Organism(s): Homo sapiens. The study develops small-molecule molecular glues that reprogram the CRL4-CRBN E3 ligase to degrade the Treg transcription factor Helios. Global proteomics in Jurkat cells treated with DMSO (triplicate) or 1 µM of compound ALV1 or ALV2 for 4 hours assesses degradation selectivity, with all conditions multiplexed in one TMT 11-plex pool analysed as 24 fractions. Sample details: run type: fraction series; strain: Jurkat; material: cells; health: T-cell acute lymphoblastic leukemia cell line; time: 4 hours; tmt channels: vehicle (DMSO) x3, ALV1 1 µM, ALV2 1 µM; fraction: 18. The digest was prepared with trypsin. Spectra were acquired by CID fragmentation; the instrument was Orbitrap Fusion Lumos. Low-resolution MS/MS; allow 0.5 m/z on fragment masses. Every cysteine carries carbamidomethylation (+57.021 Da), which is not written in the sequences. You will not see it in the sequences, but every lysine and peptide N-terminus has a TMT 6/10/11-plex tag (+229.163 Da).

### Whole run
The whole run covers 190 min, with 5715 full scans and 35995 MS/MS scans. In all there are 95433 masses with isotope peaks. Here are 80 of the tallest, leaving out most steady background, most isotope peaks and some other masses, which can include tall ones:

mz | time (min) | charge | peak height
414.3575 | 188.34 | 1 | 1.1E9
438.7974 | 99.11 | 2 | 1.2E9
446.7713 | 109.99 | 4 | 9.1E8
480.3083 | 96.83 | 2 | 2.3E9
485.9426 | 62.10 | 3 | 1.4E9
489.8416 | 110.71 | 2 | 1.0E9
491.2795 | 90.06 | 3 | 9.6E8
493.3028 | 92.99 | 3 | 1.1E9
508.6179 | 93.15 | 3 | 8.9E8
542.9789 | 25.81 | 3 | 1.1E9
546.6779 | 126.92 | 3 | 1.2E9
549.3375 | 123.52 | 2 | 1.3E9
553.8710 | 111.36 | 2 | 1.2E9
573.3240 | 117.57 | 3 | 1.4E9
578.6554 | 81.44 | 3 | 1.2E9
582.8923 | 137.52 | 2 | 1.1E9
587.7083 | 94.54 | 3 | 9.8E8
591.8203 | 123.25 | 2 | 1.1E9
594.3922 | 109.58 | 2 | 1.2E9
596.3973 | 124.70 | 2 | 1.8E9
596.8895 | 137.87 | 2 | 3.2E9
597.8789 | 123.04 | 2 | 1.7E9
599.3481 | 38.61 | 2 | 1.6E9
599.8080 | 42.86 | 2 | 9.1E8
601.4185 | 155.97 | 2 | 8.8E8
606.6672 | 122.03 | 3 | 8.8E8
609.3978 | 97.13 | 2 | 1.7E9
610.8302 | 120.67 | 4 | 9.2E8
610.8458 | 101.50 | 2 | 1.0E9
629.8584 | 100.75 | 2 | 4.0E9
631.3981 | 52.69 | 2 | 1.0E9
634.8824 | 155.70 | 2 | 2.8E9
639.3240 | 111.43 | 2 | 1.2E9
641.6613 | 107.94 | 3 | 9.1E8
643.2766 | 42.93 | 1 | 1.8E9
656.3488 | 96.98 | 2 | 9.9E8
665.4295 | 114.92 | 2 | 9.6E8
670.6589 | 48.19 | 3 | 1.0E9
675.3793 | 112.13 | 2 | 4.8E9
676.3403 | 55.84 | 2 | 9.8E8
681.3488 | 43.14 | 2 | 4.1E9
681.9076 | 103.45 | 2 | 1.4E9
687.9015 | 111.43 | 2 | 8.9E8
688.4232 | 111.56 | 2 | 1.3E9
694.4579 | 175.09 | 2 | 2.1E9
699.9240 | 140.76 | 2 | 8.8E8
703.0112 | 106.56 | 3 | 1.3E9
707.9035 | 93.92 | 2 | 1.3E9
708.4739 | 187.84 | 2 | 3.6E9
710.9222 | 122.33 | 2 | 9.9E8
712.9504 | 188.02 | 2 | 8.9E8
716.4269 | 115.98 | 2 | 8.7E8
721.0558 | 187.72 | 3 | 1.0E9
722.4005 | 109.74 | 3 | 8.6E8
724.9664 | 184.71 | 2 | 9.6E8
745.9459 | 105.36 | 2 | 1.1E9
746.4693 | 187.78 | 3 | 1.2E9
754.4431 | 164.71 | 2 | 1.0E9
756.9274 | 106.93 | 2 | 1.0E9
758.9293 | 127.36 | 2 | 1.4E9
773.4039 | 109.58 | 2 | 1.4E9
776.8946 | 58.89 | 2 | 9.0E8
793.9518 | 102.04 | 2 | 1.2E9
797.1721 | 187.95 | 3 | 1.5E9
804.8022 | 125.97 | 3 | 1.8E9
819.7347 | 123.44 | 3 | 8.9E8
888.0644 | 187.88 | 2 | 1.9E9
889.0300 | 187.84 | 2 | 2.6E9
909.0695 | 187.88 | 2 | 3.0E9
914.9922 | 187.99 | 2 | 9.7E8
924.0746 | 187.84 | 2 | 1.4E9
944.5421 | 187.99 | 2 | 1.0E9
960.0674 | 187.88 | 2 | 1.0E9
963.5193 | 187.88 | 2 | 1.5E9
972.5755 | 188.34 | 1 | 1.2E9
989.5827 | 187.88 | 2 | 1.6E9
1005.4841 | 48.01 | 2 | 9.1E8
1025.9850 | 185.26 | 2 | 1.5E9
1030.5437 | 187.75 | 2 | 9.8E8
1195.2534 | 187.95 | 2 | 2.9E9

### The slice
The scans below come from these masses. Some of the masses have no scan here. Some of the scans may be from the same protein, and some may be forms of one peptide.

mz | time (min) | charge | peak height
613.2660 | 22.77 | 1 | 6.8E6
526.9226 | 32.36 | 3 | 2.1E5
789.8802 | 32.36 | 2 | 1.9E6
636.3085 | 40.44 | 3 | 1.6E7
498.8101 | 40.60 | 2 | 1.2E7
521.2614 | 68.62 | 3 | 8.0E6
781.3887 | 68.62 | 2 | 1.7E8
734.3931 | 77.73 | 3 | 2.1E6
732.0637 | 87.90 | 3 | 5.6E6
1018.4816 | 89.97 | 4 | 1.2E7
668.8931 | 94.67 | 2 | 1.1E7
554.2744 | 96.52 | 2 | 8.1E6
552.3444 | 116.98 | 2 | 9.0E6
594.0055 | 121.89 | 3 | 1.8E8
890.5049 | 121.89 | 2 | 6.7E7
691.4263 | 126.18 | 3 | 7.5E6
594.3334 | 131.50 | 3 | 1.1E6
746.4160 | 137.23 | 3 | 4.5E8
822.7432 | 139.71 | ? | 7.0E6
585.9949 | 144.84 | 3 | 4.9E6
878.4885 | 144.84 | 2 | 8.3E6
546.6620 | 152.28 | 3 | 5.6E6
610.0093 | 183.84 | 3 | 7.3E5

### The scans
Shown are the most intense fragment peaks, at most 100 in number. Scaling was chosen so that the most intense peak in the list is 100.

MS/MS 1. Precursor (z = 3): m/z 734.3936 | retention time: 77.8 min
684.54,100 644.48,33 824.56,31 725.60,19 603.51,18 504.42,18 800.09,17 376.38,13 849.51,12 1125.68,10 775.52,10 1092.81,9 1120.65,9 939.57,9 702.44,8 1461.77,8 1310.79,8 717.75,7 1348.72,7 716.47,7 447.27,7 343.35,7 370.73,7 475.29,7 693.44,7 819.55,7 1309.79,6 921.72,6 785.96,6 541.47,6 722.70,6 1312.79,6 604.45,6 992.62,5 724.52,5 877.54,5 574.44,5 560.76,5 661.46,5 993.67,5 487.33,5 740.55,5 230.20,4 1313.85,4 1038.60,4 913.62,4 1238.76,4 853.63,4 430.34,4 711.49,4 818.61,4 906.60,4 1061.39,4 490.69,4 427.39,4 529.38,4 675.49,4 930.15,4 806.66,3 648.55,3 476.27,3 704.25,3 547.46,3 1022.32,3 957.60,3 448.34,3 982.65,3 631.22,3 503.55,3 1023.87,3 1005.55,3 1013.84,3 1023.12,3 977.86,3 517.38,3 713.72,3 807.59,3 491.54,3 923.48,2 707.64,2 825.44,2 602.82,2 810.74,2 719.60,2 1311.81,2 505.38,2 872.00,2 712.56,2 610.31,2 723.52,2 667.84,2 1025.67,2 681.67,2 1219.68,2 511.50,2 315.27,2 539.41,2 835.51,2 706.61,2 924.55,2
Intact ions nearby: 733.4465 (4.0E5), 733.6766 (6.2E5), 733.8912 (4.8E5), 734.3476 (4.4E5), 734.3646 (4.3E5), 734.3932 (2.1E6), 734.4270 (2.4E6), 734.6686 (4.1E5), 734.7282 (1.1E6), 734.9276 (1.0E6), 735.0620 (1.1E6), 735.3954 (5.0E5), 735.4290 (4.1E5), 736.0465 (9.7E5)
Putative peptide: IGSCTQ(+0.98)QDVELHVQK
Confidence: 70%
Competing matches: IGSCTQQ(+0.98)DVELHVQK (15%)
The doubt is over which residue is modified.
Protein: Aspartate--tRNA ligase, cytoplasmic (DARS1, P14868)
Matched peaks, taking the likeliest candidate:
343.35  b1
376.38  y1
504.42  y2
505.38  y2 isotope
541.47  y7^2+
603.51  y3
604.45  y3 isotope
740.55  y4
800.09  b12^2+
853.63  y5
877.54  b6
913.62  b14^2+
930.15  y14^2+
982.65  y6
1005.55  b7
1120.65  b8
1219.68  b9
1348.72  b10
1461.77  b11

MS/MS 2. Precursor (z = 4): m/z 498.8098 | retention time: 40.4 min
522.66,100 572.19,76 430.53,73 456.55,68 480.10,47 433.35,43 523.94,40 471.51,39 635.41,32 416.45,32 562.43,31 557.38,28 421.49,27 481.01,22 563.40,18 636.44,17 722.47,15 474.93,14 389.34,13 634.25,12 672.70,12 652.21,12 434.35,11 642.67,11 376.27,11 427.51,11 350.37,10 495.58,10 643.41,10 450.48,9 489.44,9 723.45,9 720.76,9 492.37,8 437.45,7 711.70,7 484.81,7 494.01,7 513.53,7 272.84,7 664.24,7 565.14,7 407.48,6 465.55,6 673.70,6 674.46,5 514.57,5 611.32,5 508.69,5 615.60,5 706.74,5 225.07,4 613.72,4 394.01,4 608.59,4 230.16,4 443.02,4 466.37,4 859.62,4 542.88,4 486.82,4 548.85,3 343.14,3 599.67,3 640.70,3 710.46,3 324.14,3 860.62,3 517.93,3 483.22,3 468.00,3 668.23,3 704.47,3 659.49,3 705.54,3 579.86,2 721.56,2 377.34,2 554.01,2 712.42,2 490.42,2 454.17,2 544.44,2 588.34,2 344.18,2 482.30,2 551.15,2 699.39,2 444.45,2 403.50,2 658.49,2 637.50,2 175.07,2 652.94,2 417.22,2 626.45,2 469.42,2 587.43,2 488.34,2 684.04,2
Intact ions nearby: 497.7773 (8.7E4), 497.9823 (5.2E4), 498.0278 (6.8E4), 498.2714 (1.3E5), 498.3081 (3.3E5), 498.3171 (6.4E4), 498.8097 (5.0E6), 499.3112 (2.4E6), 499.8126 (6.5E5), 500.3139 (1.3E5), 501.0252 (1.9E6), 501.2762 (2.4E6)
Putative peptide: unassigned

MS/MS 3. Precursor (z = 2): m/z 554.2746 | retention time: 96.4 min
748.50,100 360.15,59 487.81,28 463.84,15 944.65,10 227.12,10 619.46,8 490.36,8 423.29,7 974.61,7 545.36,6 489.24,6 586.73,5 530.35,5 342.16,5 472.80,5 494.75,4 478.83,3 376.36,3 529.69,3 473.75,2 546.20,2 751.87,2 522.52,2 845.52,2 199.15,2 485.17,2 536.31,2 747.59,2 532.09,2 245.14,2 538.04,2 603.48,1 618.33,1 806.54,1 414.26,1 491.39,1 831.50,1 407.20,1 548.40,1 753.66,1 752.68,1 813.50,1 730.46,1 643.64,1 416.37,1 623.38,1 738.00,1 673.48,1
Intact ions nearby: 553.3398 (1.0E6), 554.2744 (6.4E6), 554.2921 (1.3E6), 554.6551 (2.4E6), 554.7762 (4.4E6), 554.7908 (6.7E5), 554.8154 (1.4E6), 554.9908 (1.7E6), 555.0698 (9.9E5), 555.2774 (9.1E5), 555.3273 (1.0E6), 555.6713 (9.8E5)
Putative peptide: LFEEPED
Confidence: 99%
Protein: Serine/threonine-protein phosphatase 2A 55 kDa regulatory subunit B alpha isoform (PPP2R2A, P63151) (or a close relative)
Matched peaks:
342.16  y3-H2O
360.15  y3
489.24  y4
490.36  b2
491.39  b2 isotope
545.36  p-H2O^2+
619.46  b3
748.50  b4
974.61  b6

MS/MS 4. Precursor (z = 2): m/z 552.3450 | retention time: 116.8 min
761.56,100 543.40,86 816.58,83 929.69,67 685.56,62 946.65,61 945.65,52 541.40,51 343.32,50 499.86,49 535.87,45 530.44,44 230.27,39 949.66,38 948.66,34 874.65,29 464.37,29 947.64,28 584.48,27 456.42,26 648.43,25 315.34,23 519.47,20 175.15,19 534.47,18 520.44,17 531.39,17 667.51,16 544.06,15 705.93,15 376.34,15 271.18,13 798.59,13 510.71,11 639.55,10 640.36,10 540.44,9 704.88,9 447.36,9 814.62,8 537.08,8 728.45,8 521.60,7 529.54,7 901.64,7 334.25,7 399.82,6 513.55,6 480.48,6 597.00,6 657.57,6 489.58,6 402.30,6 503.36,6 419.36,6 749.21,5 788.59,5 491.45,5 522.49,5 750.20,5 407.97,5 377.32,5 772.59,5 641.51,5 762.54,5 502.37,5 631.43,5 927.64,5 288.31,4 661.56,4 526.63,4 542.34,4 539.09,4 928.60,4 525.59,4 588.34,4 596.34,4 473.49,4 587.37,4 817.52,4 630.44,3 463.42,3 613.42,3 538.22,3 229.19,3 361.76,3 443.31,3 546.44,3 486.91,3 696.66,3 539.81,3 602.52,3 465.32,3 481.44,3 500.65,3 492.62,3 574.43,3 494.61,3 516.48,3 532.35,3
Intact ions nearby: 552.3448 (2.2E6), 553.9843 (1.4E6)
Putative peptide: ILQTMLR
Confidence: 99%
Protein: Integrator complex subunit 4 (INTS4, Q96HW7)
Matched peaks:
175.15  y1
271.18  y2-NH3
288.31  y2
315.34  a1
343.32  b1
402.30  y3-NH3
419.36  y3
456.42  b2
502.37  y4-H2O
503.36  y4-NH3
543.40  p-H2O^2+
584.48  b3
630.44  y5-H2O
631.43  y5-NH3
648.43  y5
657.57  a4
667.51  b4-H2O
685.56  b4
761.56  y6
762.54  y6 isotope
788.59  a5
798.59  b5-H2O
816.58  b5
817.52  b5 isotope
929.69  b6

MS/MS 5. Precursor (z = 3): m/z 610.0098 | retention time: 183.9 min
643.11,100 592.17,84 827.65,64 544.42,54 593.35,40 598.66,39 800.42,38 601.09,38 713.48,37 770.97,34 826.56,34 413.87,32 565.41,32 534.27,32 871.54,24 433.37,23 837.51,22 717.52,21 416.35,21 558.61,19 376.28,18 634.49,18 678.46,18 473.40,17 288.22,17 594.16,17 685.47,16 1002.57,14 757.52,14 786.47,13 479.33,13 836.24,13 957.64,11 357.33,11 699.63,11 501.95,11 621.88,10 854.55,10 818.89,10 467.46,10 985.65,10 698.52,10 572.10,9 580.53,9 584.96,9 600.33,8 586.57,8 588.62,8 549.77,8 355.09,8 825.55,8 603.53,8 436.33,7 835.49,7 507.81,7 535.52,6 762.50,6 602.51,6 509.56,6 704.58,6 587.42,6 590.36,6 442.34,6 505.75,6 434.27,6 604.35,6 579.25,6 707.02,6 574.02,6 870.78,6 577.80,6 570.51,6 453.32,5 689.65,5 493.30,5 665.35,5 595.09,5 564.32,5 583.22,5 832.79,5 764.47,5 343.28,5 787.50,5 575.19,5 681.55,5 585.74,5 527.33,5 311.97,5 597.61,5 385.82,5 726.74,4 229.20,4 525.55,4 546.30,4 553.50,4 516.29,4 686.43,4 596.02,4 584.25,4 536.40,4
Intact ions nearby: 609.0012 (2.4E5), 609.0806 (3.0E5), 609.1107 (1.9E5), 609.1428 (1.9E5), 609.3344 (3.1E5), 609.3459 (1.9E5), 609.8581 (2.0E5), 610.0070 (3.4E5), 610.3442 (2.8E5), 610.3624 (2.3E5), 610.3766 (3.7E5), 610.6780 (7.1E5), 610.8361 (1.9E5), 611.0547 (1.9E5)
Putative peptide: LPCILMNNVQQLR
Confidence: 99%
Protein: Protein unc-13 homolog B (UNC13B, O14795)
Matched peaks:
288.22  y2
343.28  b1
416.35  y3
436.33  y7^2+
479.33  b6^2+
501.95  y8^2+
544.42  y4
558.61  y9^2+
600.33  b3
643.11  b9^2+
685.47  a4
713.48  b4
757.52  y6
770.97  b11^2+
826.56  b5
827.65  b12^2+
854.55  y7-NH3
871.54  y7
957.64  b6
1002.57  y8

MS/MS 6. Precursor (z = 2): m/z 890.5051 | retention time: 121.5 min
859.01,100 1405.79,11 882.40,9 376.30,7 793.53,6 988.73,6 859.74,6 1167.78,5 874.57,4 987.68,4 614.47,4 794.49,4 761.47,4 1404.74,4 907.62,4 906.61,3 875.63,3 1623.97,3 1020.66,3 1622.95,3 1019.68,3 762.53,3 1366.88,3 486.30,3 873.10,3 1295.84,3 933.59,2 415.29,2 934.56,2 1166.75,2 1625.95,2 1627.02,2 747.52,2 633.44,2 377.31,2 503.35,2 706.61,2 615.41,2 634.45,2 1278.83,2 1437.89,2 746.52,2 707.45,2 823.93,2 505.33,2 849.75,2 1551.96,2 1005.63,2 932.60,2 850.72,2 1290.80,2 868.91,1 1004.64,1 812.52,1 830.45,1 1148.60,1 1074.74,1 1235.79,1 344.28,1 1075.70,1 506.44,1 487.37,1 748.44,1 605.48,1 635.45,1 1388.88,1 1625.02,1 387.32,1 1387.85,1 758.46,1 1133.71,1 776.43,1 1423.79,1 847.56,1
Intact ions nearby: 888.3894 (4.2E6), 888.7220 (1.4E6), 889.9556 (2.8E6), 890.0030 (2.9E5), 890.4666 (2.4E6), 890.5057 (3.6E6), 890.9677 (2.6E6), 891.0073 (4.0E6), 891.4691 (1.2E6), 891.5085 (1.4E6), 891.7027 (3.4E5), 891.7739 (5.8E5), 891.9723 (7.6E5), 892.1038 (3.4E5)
Putative peptide: NAAQFLLSTNDK
Confidence: 99%
Protein: Serine/threonine-protein phosphatase 2A 55 kDa regulatory subunit B alpha isoform (PPP2R2A, P63151)
Matched peaks:
376.30  y1
377.31  y1 isotope
415.29  b2
486.30  b3
614.47  b4
615.41  b4 isotope
761.47  b5
793.53  y5
794.49  y5 isotope
874.57  b6
882.40  p-NH3^2+
906.61  y6
987.68  b7
1019.68  y7
1166.75  y8
1404.74  b11

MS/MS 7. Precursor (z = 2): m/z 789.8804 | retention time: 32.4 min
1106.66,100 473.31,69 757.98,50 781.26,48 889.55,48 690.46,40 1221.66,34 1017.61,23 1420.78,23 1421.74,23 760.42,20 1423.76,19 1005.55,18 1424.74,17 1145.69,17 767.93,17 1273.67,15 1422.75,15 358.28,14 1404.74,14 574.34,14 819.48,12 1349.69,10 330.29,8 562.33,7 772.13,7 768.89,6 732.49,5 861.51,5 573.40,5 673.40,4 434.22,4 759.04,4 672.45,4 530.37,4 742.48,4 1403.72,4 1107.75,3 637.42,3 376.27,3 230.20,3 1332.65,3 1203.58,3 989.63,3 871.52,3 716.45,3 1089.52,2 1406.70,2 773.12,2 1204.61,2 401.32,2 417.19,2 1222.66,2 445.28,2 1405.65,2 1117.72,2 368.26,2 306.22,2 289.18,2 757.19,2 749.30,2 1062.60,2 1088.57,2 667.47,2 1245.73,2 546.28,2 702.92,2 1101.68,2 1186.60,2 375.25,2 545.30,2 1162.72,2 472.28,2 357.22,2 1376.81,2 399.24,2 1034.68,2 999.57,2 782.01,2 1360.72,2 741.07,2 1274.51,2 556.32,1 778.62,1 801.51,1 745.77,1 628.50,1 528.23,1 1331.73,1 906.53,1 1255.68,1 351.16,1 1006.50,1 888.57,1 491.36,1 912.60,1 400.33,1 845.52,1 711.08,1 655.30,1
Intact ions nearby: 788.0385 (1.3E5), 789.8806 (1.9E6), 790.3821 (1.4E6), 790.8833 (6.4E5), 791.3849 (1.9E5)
Putative peptide: QDTWEQQQMR
Confidence: 99%
Protein: Intron Large complex component GCFC2 (GCFC2, P16383)
Matched peaks:
289.18  y2-NH3
306.22  y2
330.29  a1
358.28  b1
401.32  y6-H2O^2+
417.19  y3-NH3
434.22  y3
445.28  a2
473.31  b2
562.33  y4
574.34  b3
672.45  y5-H2O
673.40  y5-NH3
690.46  y5
732.49  a4
742.48  b4-H2O
760.42  b4
781.26  p-H2O^2+
819.48  y6
861.51  a5
871.52  b5-H2O
889.55  b5
989.63  a6
1005.55  y7
1006.50  y7 isotope
1017.61  b6
1089.52  y8-NH3
1106.66  y8
1107.75  y8 isotope
1117.72  a7
1145.69  b7
1203.58  y9-H2O
1221.66  y9
1222.66  y9 isotope
1273.67  b8
1274.51  b8 isotope
1404.74  b9
1405.65  b9 isotope

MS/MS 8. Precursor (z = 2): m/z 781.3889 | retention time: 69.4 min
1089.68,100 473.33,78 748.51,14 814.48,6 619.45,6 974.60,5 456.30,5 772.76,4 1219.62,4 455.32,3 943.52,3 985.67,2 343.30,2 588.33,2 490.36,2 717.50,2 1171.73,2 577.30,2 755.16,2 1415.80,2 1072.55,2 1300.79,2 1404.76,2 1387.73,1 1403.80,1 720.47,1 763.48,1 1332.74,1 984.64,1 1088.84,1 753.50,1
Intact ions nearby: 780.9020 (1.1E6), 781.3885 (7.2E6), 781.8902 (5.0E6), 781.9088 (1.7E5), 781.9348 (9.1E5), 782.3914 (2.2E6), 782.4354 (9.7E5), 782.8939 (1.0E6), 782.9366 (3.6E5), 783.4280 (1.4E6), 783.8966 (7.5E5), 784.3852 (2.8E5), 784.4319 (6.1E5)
Against scan 3, this peptide measures about 454.23 Da heavier. The peaks in common include that scan's b3, b4 and b6. Shifted by that mass: that scan's y3 to 814.48 (y7 here), y4 to 943.52 (y8 here).
Putative peptide: LFEEPEDPSNR
Confidence: 99%
Protein: Serine/threonine-protein phosphatase 2A 55 kDa regulatory subunit B alpha isoform (PPP2R2A, P63151) (or a close relative)
Matched peaks:
343.30  b1
455.32  y4-H2O
456.30  y4-NH3
473.33  y4
588.33  y5
619.45  b3
748.51  b4
772.76  p-H2O^2+
814.48  y7
943.52  y8
974.60  b6
1089.68  b7
1219.62  y10
1387.73  b10

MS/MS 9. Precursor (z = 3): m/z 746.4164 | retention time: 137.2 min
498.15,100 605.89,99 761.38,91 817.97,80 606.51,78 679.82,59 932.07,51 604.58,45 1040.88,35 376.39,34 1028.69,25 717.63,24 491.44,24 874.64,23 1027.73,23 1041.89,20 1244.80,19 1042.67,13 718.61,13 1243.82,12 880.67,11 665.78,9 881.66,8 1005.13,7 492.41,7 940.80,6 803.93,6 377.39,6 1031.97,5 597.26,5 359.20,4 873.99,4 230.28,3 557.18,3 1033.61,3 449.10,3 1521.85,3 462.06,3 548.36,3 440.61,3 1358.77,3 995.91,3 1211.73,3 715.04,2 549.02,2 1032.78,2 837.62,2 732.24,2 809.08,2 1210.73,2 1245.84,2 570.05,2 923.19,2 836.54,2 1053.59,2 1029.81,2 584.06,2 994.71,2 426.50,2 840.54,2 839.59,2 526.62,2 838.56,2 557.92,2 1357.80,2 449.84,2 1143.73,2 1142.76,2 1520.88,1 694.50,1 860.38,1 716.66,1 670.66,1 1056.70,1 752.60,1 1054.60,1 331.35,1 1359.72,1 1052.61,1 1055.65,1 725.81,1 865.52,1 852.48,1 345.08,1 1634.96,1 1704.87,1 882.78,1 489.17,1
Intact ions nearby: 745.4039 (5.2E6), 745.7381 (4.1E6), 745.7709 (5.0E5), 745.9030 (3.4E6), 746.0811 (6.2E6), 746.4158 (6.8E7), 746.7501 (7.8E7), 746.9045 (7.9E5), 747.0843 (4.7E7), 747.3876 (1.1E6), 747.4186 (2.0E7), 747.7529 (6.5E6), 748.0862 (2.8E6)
Putative peptide: EKYDTDFYILDK
Confidence: 99%
Protein: Aspartate--tRNA ligase, cytoplasmic (DARS1, P14868)
Matched peaks:
376.39  y1
377.39  y1 isotope
440.61  b3^2+
491.44  y2
492.41  y2 isotope
498.15  b4^2+
548.36  b5^2+
604.58  y3
605.89  b6^2+
679.82  b7^2+ or y9^2+
717.63  y4
718.61  y4 isotope
761.38  y10^2+ or b8^2+
873.99  b10^2+
880.67  y5
1027.73  y6
1142.76  y7
1210.73  b6
1243.82  y8
1357.80  b7
1358.77  y9
1359.72  y9 isotope
1520.88  b8
1521.85  y10

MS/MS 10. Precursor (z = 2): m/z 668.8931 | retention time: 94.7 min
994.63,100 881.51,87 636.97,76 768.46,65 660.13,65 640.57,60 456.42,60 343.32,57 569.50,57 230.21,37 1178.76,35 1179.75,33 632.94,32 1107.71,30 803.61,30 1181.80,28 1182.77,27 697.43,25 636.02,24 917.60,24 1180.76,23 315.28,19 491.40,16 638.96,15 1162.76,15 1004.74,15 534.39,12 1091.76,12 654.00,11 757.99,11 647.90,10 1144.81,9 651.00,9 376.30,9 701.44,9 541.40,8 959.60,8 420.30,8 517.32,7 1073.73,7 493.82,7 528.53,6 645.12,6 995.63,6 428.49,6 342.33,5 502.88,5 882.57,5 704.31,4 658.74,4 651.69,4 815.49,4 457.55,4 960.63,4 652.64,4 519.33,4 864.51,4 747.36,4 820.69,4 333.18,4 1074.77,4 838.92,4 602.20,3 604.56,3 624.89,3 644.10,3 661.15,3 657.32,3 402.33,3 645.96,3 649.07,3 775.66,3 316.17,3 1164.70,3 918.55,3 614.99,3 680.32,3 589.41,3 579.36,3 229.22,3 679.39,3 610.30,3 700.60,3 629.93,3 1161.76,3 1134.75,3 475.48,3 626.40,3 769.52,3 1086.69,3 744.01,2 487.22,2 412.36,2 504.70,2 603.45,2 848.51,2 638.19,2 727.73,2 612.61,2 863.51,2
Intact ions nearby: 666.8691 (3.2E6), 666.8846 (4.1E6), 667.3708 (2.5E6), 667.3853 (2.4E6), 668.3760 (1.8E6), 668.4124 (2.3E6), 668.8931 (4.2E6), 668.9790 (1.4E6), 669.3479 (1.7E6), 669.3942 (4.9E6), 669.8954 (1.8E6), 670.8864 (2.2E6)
Putative peptide: LLLAYNSSAR
Confidence: 99%
Protein: Integrator complex subunit 4 (INTS4, Q96HW7)
Matched peaks:
229.22  y2-NH3
315.28  a1 or y3-H2O
333.18  y3
343.32  b1
402.33  y4-H2O
420.30  y4
428.49  a2
456.42  b2
457.55  b2 isotope
517.32  y5-NH3
534.39  y5
569.50  b3
612.61  a4
640.57  b4
660.13  p-H2O^2+
679.39  y6-H2O
697.43  y6
768.46  y7
769.52  y7 isotope
803.61  b5
863.51  y8-H2O
864.51  y8-NH3
881.51  y8
882.57  y8 isotope
917.60  b6
918.55  b6 isotope
994.63  y9
995.63  y9 isotope
1004.74  b7
1073.73  b8-H2O
1091.76  b8
1134.75  a9
1144.81  b9-H2O
1162.76  b9

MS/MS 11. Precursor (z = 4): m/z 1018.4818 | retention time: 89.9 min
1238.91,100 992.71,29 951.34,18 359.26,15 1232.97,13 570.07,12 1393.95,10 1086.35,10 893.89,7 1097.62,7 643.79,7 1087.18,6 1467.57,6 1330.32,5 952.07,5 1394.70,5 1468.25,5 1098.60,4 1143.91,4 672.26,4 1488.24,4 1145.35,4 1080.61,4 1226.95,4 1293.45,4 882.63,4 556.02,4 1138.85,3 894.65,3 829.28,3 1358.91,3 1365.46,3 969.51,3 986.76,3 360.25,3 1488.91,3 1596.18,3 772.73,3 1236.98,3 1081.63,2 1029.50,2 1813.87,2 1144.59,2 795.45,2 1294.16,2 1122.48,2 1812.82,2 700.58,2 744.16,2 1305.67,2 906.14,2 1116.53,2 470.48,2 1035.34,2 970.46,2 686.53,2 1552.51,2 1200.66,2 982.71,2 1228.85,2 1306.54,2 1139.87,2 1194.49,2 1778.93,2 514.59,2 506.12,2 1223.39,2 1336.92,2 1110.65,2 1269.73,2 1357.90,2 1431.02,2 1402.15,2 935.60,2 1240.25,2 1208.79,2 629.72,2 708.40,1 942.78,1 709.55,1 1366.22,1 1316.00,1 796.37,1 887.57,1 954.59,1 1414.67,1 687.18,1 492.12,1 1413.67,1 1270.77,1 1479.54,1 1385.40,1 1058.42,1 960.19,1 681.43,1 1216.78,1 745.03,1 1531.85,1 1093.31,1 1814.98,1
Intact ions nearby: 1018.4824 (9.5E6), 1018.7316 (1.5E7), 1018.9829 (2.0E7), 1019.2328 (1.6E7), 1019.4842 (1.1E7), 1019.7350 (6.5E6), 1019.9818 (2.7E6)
Putative peptide: GRPASLAGAQFGGSGLEDRPSSGSWGSGDQSSSSFDPSR
Confidence: 99%
Protein: Transcription factor E2-alpha (TCF3, P15923)
Matched peaks:
359.26  y3
360.25  y3 isotope
470.48  b8^2+
570.07  b10^2+
700.58  b13^2+
795.45  y7
796.37  y7 isotope
882.63  b7
951.34  y9-H2O or b18^2+
969.51  y9
970.46  y9 isotope
992.71  b9-H2O
1086.35  y21^2+
1097.62  y10
1098.60  y10 isotope
1138.85  b10
1139.87  b10 isotope
1393.95  y28^2+
1812.82  y18-H2O
1813.87  y18-H2O isotope

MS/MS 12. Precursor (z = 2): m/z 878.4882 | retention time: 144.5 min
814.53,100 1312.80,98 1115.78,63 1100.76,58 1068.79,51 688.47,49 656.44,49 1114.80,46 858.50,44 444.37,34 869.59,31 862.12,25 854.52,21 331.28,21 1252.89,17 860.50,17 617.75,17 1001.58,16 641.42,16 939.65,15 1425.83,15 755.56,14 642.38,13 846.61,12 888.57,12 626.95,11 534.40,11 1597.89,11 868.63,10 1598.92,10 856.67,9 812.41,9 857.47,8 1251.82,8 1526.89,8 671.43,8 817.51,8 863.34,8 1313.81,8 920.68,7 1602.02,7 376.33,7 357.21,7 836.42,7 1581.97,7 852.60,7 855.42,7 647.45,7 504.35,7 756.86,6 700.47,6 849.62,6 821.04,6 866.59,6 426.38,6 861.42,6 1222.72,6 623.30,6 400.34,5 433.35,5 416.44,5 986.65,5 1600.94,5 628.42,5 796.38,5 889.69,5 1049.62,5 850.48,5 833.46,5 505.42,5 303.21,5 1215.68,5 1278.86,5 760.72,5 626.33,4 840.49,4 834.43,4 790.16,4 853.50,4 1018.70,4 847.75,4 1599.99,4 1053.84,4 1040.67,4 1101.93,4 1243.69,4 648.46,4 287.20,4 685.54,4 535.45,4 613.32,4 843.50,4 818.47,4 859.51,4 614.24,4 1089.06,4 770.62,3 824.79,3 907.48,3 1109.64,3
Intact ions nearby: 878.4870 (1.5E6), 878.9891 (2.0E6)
Putative peptide: TLPDVLAEPLSSER
Confidence: 99%
Protein: Cobalamin trafficking protein CblD (MMADHC, Q9H3L0)
Matched peaks:
287.20  y2-NH3
331.28  b1
416.44  a2
426.38  b2-H2O
444.37  b2
628.42  a4
656.44  b4
671.43  y6-NH3
688.47  y6
755.56  b5
817.51  y7
818.47  y7 isotope
868.63  b6
869.59  p-H2O^2+
888.57  y8
889.69  y8 isotope
939.65  b7
1001.58  y9
1040.67  a8
1068.79  b8
1100.76  y10
1101.93  y10 isotope
1215.68  y11
1278.86  b10
1312.80  y12
1313.81  y12 isotope
1425.83  y13
1581.97  b13

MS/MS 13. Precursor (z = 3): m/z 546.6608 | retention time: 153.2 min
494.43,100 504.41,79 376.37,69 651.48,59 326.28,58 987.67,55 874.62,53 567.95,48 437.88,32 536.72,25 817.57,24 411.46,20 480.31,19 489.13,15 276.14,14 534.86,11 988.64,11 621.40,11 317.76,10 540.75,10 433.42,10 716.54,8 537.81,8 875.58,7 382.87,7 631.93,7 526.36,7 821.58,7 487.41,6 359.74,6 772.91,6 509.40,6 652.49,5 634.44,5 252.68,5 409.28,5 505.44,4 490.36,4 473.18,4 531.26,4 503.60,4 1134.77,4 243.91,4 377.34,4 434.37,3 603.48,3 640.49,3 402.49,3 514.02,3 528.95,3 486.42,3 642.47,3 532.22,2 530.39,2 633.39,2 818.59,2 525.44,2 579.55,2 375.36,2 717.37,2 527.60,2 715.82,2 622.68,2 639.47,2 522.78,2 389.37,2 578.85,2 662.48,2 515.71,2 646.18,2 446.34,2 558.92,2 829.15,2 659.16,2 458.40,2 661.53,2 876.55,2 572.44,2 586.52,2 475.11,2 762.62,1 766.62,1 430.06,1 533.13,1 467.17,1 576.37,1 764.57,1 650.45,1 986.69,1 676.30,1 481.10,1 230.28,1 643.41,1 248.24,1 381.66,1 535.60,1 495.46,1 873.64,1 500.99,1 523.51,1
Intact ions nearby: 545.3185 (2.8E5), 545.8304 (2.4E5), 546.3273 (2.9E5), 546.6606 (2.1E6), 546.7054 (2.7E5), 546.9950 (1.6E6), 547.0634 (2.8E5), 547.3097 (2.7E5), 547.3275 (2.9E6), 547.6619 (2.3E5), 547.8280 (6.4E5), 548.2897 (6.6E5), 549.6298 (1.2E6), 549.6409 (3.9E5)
Putative peptide: EVYPVGIFQK
Confidence: 99%
Protein: Mitotic spindle assembly checkpoint protein MAD2B (MAD2L2, Q9UI95)
Matched peaks:
326.28  y3^2+
376.37  y1
377.34  y1 isotope
382.87  y4^2+
409.28  b5^2+
411.46  y5^2+
437.88  b6^2+
486.42  y2-H2O
487.41  y2-NH3
494.43  b7^2+
504.41  y2
505.44  y2 isotope
509.40  y7^2+
540.75  p-H2O^3+
567.95  b8^2+
603.48  b3-H2O
621.40  b3
634.44  y3-NH3
640.49  y9^2+
651.48  y3
652.49  y3 isotope
817.57  b5
818.59  b5 isotope
821.58  y5
874.62  b6
875.58  b6 isotope
987.67  b7
988.64  b7 isotope
1134.77  b8

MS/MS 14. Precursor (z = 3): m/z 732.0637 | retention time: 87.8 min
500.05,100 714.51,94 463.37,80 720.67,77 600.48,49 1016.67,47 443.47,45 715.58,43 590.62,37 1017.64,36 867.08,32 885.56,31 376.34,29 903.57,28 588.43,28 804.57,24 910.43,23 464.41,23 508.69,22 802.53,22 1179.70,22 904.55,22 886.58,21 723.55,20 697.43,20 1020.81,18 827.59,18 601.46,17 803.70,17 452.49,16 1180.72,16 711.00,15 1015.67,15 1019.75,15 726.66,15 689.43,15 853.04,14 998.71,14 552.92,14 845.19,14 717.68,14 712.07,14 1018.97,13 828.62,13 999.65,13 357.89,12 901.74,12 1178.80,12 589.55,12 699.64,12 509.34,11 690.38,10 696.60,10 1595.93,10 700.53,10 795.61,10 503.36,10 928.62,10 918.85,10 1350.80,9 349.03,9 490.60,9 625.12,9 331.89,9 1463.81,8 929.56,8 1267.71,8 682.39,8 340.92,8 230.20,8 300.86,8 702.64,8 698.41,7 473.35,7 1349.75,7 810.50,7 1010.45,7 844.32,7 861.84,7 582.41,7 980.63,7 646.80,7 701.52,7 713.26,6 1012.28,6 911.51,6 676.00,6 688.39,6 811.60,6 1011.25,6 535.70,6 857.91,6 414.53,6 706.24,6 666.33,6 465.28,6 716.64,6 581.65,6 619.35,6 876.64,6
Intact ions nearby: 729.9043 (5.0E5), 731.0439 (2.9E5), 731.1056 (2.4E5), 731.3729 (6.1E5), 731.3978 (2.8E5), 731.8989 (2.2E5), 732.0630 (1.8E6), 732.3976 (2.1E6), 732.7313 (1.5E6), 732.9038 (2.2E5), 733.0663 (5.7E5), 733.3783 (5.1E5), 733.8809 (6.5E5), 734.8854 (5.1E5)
Putative peptide: ENDTITIYSTINHSK
Confidence: 99%
Protein: SLAM family member 6 (SLAMF6, Q96DU3)
Matched peaks:
300.86  y3^2+
357.89  y4^2+
376.34  y1
414.53  y5^2+
452.49  b6^2+
463.37  y2
464.41  y2 isotope
473.35  b2
500.05  b7-H2O^2+
508.69  y7^2+ or b7^2+
582.41  y3-H2O
588.43  b3
589.55  b3 isotope
590.62  b8^2+
600.48  y3
601.46  y3 isotope
625.12  b9-H2O^2+
689.43  b4
714.51  y4
715.58  y4 isotope
802.53  b5
810.50  y5-NH3
827.59  y5
861.84  y13^2+
885.56  b6-H2O
886.58  b6-H2O isotope
903.57  b6
918.85  y14^2+
928.62  y6
1015.67  y7
1016.67  b7
1017.64  b7 isotope
1178.80  y8
1179.70  b8
1180.72  b8 isotope
1349.75  b10-H2O
1350.80  b10-NH3

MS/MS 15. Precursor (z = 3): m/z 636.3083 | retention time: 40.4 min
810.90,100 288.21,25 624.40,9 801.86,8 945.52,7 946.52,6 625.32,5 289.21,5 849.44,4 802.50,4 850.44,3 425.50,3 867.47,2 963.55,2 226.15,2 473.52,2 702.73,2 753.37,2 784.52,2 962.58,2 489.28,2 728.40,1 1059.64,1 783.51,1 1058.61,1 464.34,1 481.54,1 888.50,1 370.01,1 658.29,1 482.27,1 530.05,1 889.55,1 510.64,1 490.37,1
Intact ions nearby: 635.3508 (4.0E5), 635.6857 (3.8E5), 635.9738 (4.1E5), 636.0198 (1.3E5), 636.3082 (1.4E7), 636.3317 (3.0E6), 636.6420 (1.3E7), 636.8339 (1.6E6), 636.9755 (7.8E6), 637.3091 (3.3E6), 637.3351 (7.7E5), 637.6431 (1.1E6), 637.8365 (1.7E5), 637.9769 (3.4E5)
Putative peptide: AYCPQIGCSHTDIR
Confidence: 99%
Protein: E3 SUMO-protein ligase NSE2 (NSMCE2, Q96MF7)
Matched peaks:
288.21  y2
473.52  y8^2+
624.40  b3
625.32  b3 isotope
702.73  b10^2+
849.44  b5
888.50  y7
962.58  b6
1058.61  y9

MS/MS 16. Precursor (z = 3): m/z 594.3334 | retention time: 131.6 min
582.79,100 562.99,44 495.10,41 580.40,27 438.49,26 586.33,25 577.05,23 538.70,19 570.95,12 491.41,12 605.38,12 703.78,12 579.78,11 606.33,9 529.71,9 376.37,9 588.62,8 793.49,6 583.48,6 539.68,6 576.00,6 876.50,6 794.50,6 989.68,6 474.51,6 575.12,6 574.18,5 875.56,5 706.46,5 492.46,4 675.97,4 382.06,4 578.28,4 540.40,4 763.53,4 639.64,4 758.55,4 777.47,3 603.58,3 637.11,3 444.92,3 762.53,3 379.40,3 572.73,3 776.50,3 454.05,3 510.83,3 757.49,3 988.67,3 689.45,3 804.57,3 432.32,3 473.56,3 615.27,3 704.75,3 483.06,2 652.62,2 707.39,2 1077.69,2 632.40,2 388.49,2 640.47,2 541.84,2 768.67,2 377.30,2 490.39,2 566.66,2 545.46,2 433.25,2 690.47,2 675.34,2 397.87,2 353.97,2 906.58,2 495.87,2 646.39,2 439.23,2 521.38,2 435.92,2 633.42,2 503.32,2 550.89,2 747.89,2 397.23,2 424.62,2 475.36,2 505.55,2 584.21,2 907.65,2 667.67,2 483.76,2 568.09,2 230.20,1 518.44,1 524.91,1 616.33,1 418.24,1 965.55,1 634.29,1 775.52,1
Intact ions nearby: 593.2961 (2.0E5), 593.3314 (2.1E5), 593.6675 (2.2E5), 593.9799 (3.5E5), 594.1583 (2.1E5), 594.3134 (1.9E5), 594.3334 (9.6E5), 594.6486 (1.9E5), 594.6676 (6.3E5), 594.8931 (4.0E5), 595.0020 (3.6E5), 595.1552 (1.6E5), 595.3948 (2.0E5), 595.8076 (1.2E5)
Putative peptide: N(+0.98)AAQFLLSTNDK
Confidence: 55%
Competing matches: NAAQ(+0.98)FLLSTNDK (30%); none of these (15%)
The doubt is over which residue is modified.
Protein: Serine/threonine-protein phosphatase 2A 55 kDa regulatory subunit B alpha isoform (PPP2R2A, P63151)
Matched peaks, taking the likeliest candidate:
376.37  y1
377.30  y1 isotope
438.49  b6^2+
454.05  y6^2+
491.41  y2
492.46  y2 isotope
495.10  b7^2+
529.71  b8-H2O^2+
538.70  b8^2+
579.78  b9-H2O^2+
588.62  p-H2O^3+
605.38  y3
615.27  b4
616.33  b4 isotope
689.45  y4-NH3
703.78  b11^2+
706.46  y4
707.39  y4 isotope
762.53  b5
776.50  y5-NH3
793.49  y5
875.56  b6
988.67  b7

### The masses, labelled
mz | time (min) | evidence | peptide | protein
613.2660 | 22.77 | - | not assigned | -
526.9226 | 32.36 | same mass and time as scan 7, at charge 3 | QDTWEQQQMR | GCFC2
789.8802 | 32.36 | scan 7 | QDTWEQQQMR | GCFC2
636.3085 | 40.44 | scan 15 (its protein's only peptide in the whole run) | AYCPQIGCSHTDIR | NSMCE2 (rests on one peptide)
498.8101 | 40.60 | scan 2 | not assigned | -
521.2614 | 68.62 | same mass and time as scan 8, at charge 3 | LFEEPEDPSNR | PPP2R2A (or a close relative)
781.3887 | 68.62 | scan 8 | LFEEPEDPSNR | PPP2R2A (or a close relative)
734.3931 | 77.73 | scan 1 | IGSCTQ(+0.98)QDVELHVQK (site uncertain) | DARS1
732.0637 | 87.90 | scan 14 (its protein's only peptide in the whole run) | ENDTITIYSTINHSK | SLAMF6 (rests on one peptide)
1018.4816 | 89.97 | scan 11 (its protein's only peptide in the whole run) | GRPASLAGAQFGGSGLEDRPSSGSWGSGDQSSSSFDPSR | TCF3 (rests on one peptide)
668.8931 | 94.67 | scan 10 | LLLAYNSSAR | INTS4
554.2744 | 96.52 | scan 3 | LFEEPED | PPP2R2A (or a close relative)
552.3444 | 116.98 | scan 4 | ILQTMLR | INTS4
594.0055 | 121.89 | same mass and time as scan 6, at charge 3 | NAAQFLLSTNDK | PPP2R2A
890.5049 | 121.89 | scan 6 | NAAQFLLSTNDK | PPP2R2A
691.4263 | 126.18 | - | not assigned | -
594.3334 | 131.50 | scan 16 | N(+0.98)AAQFLLSTNDK (site uncertain) | PPP2R2A
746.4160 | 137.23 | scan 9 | EKYDTDFYILDK | DARS1
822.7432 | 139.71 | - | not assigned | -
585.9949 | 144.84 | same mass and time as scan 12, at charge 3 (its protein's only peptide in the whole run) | TLPDVLAEPLSSER | MMADHC (rests on one peptide)
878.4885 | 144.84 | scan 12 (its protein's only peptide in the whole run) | TLPDVLAEPLSSER | MMADHC (rests on one peptide)
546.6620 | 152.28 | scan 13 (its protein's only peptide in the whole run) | EVYPVGIFQK | MAD2L2 (rests on one peptide)
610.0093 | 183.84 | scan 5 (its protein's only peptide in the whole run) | LPCILMNNVQQLR | UNC13B (rests on one peptide)

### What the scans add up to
- Scans 1 and 9: 2 peptides of Aspartate--tRNA ligase, cytoplasmic (DARS1, P14868). These scans cover residues 127-141 and 382-393 of its 501 residues.
- Scans 3, 6, 8 and 16: 3 peptides of Serine/threonine-protein phosphatase 2A 55 kDa regulatory subunit B alpha isoform (PPP2R2A, P63151). These scans cover residues 106-117 and 268-278 of its 447 residues. 2 of the peptides could also come from a close relative.
- Scans 4 and 10: 2 peptides of Integrator complex subunit 4 (INTS4, Q96HW7). These scans cover residues 798-804 and 913-922 of its 963 residues.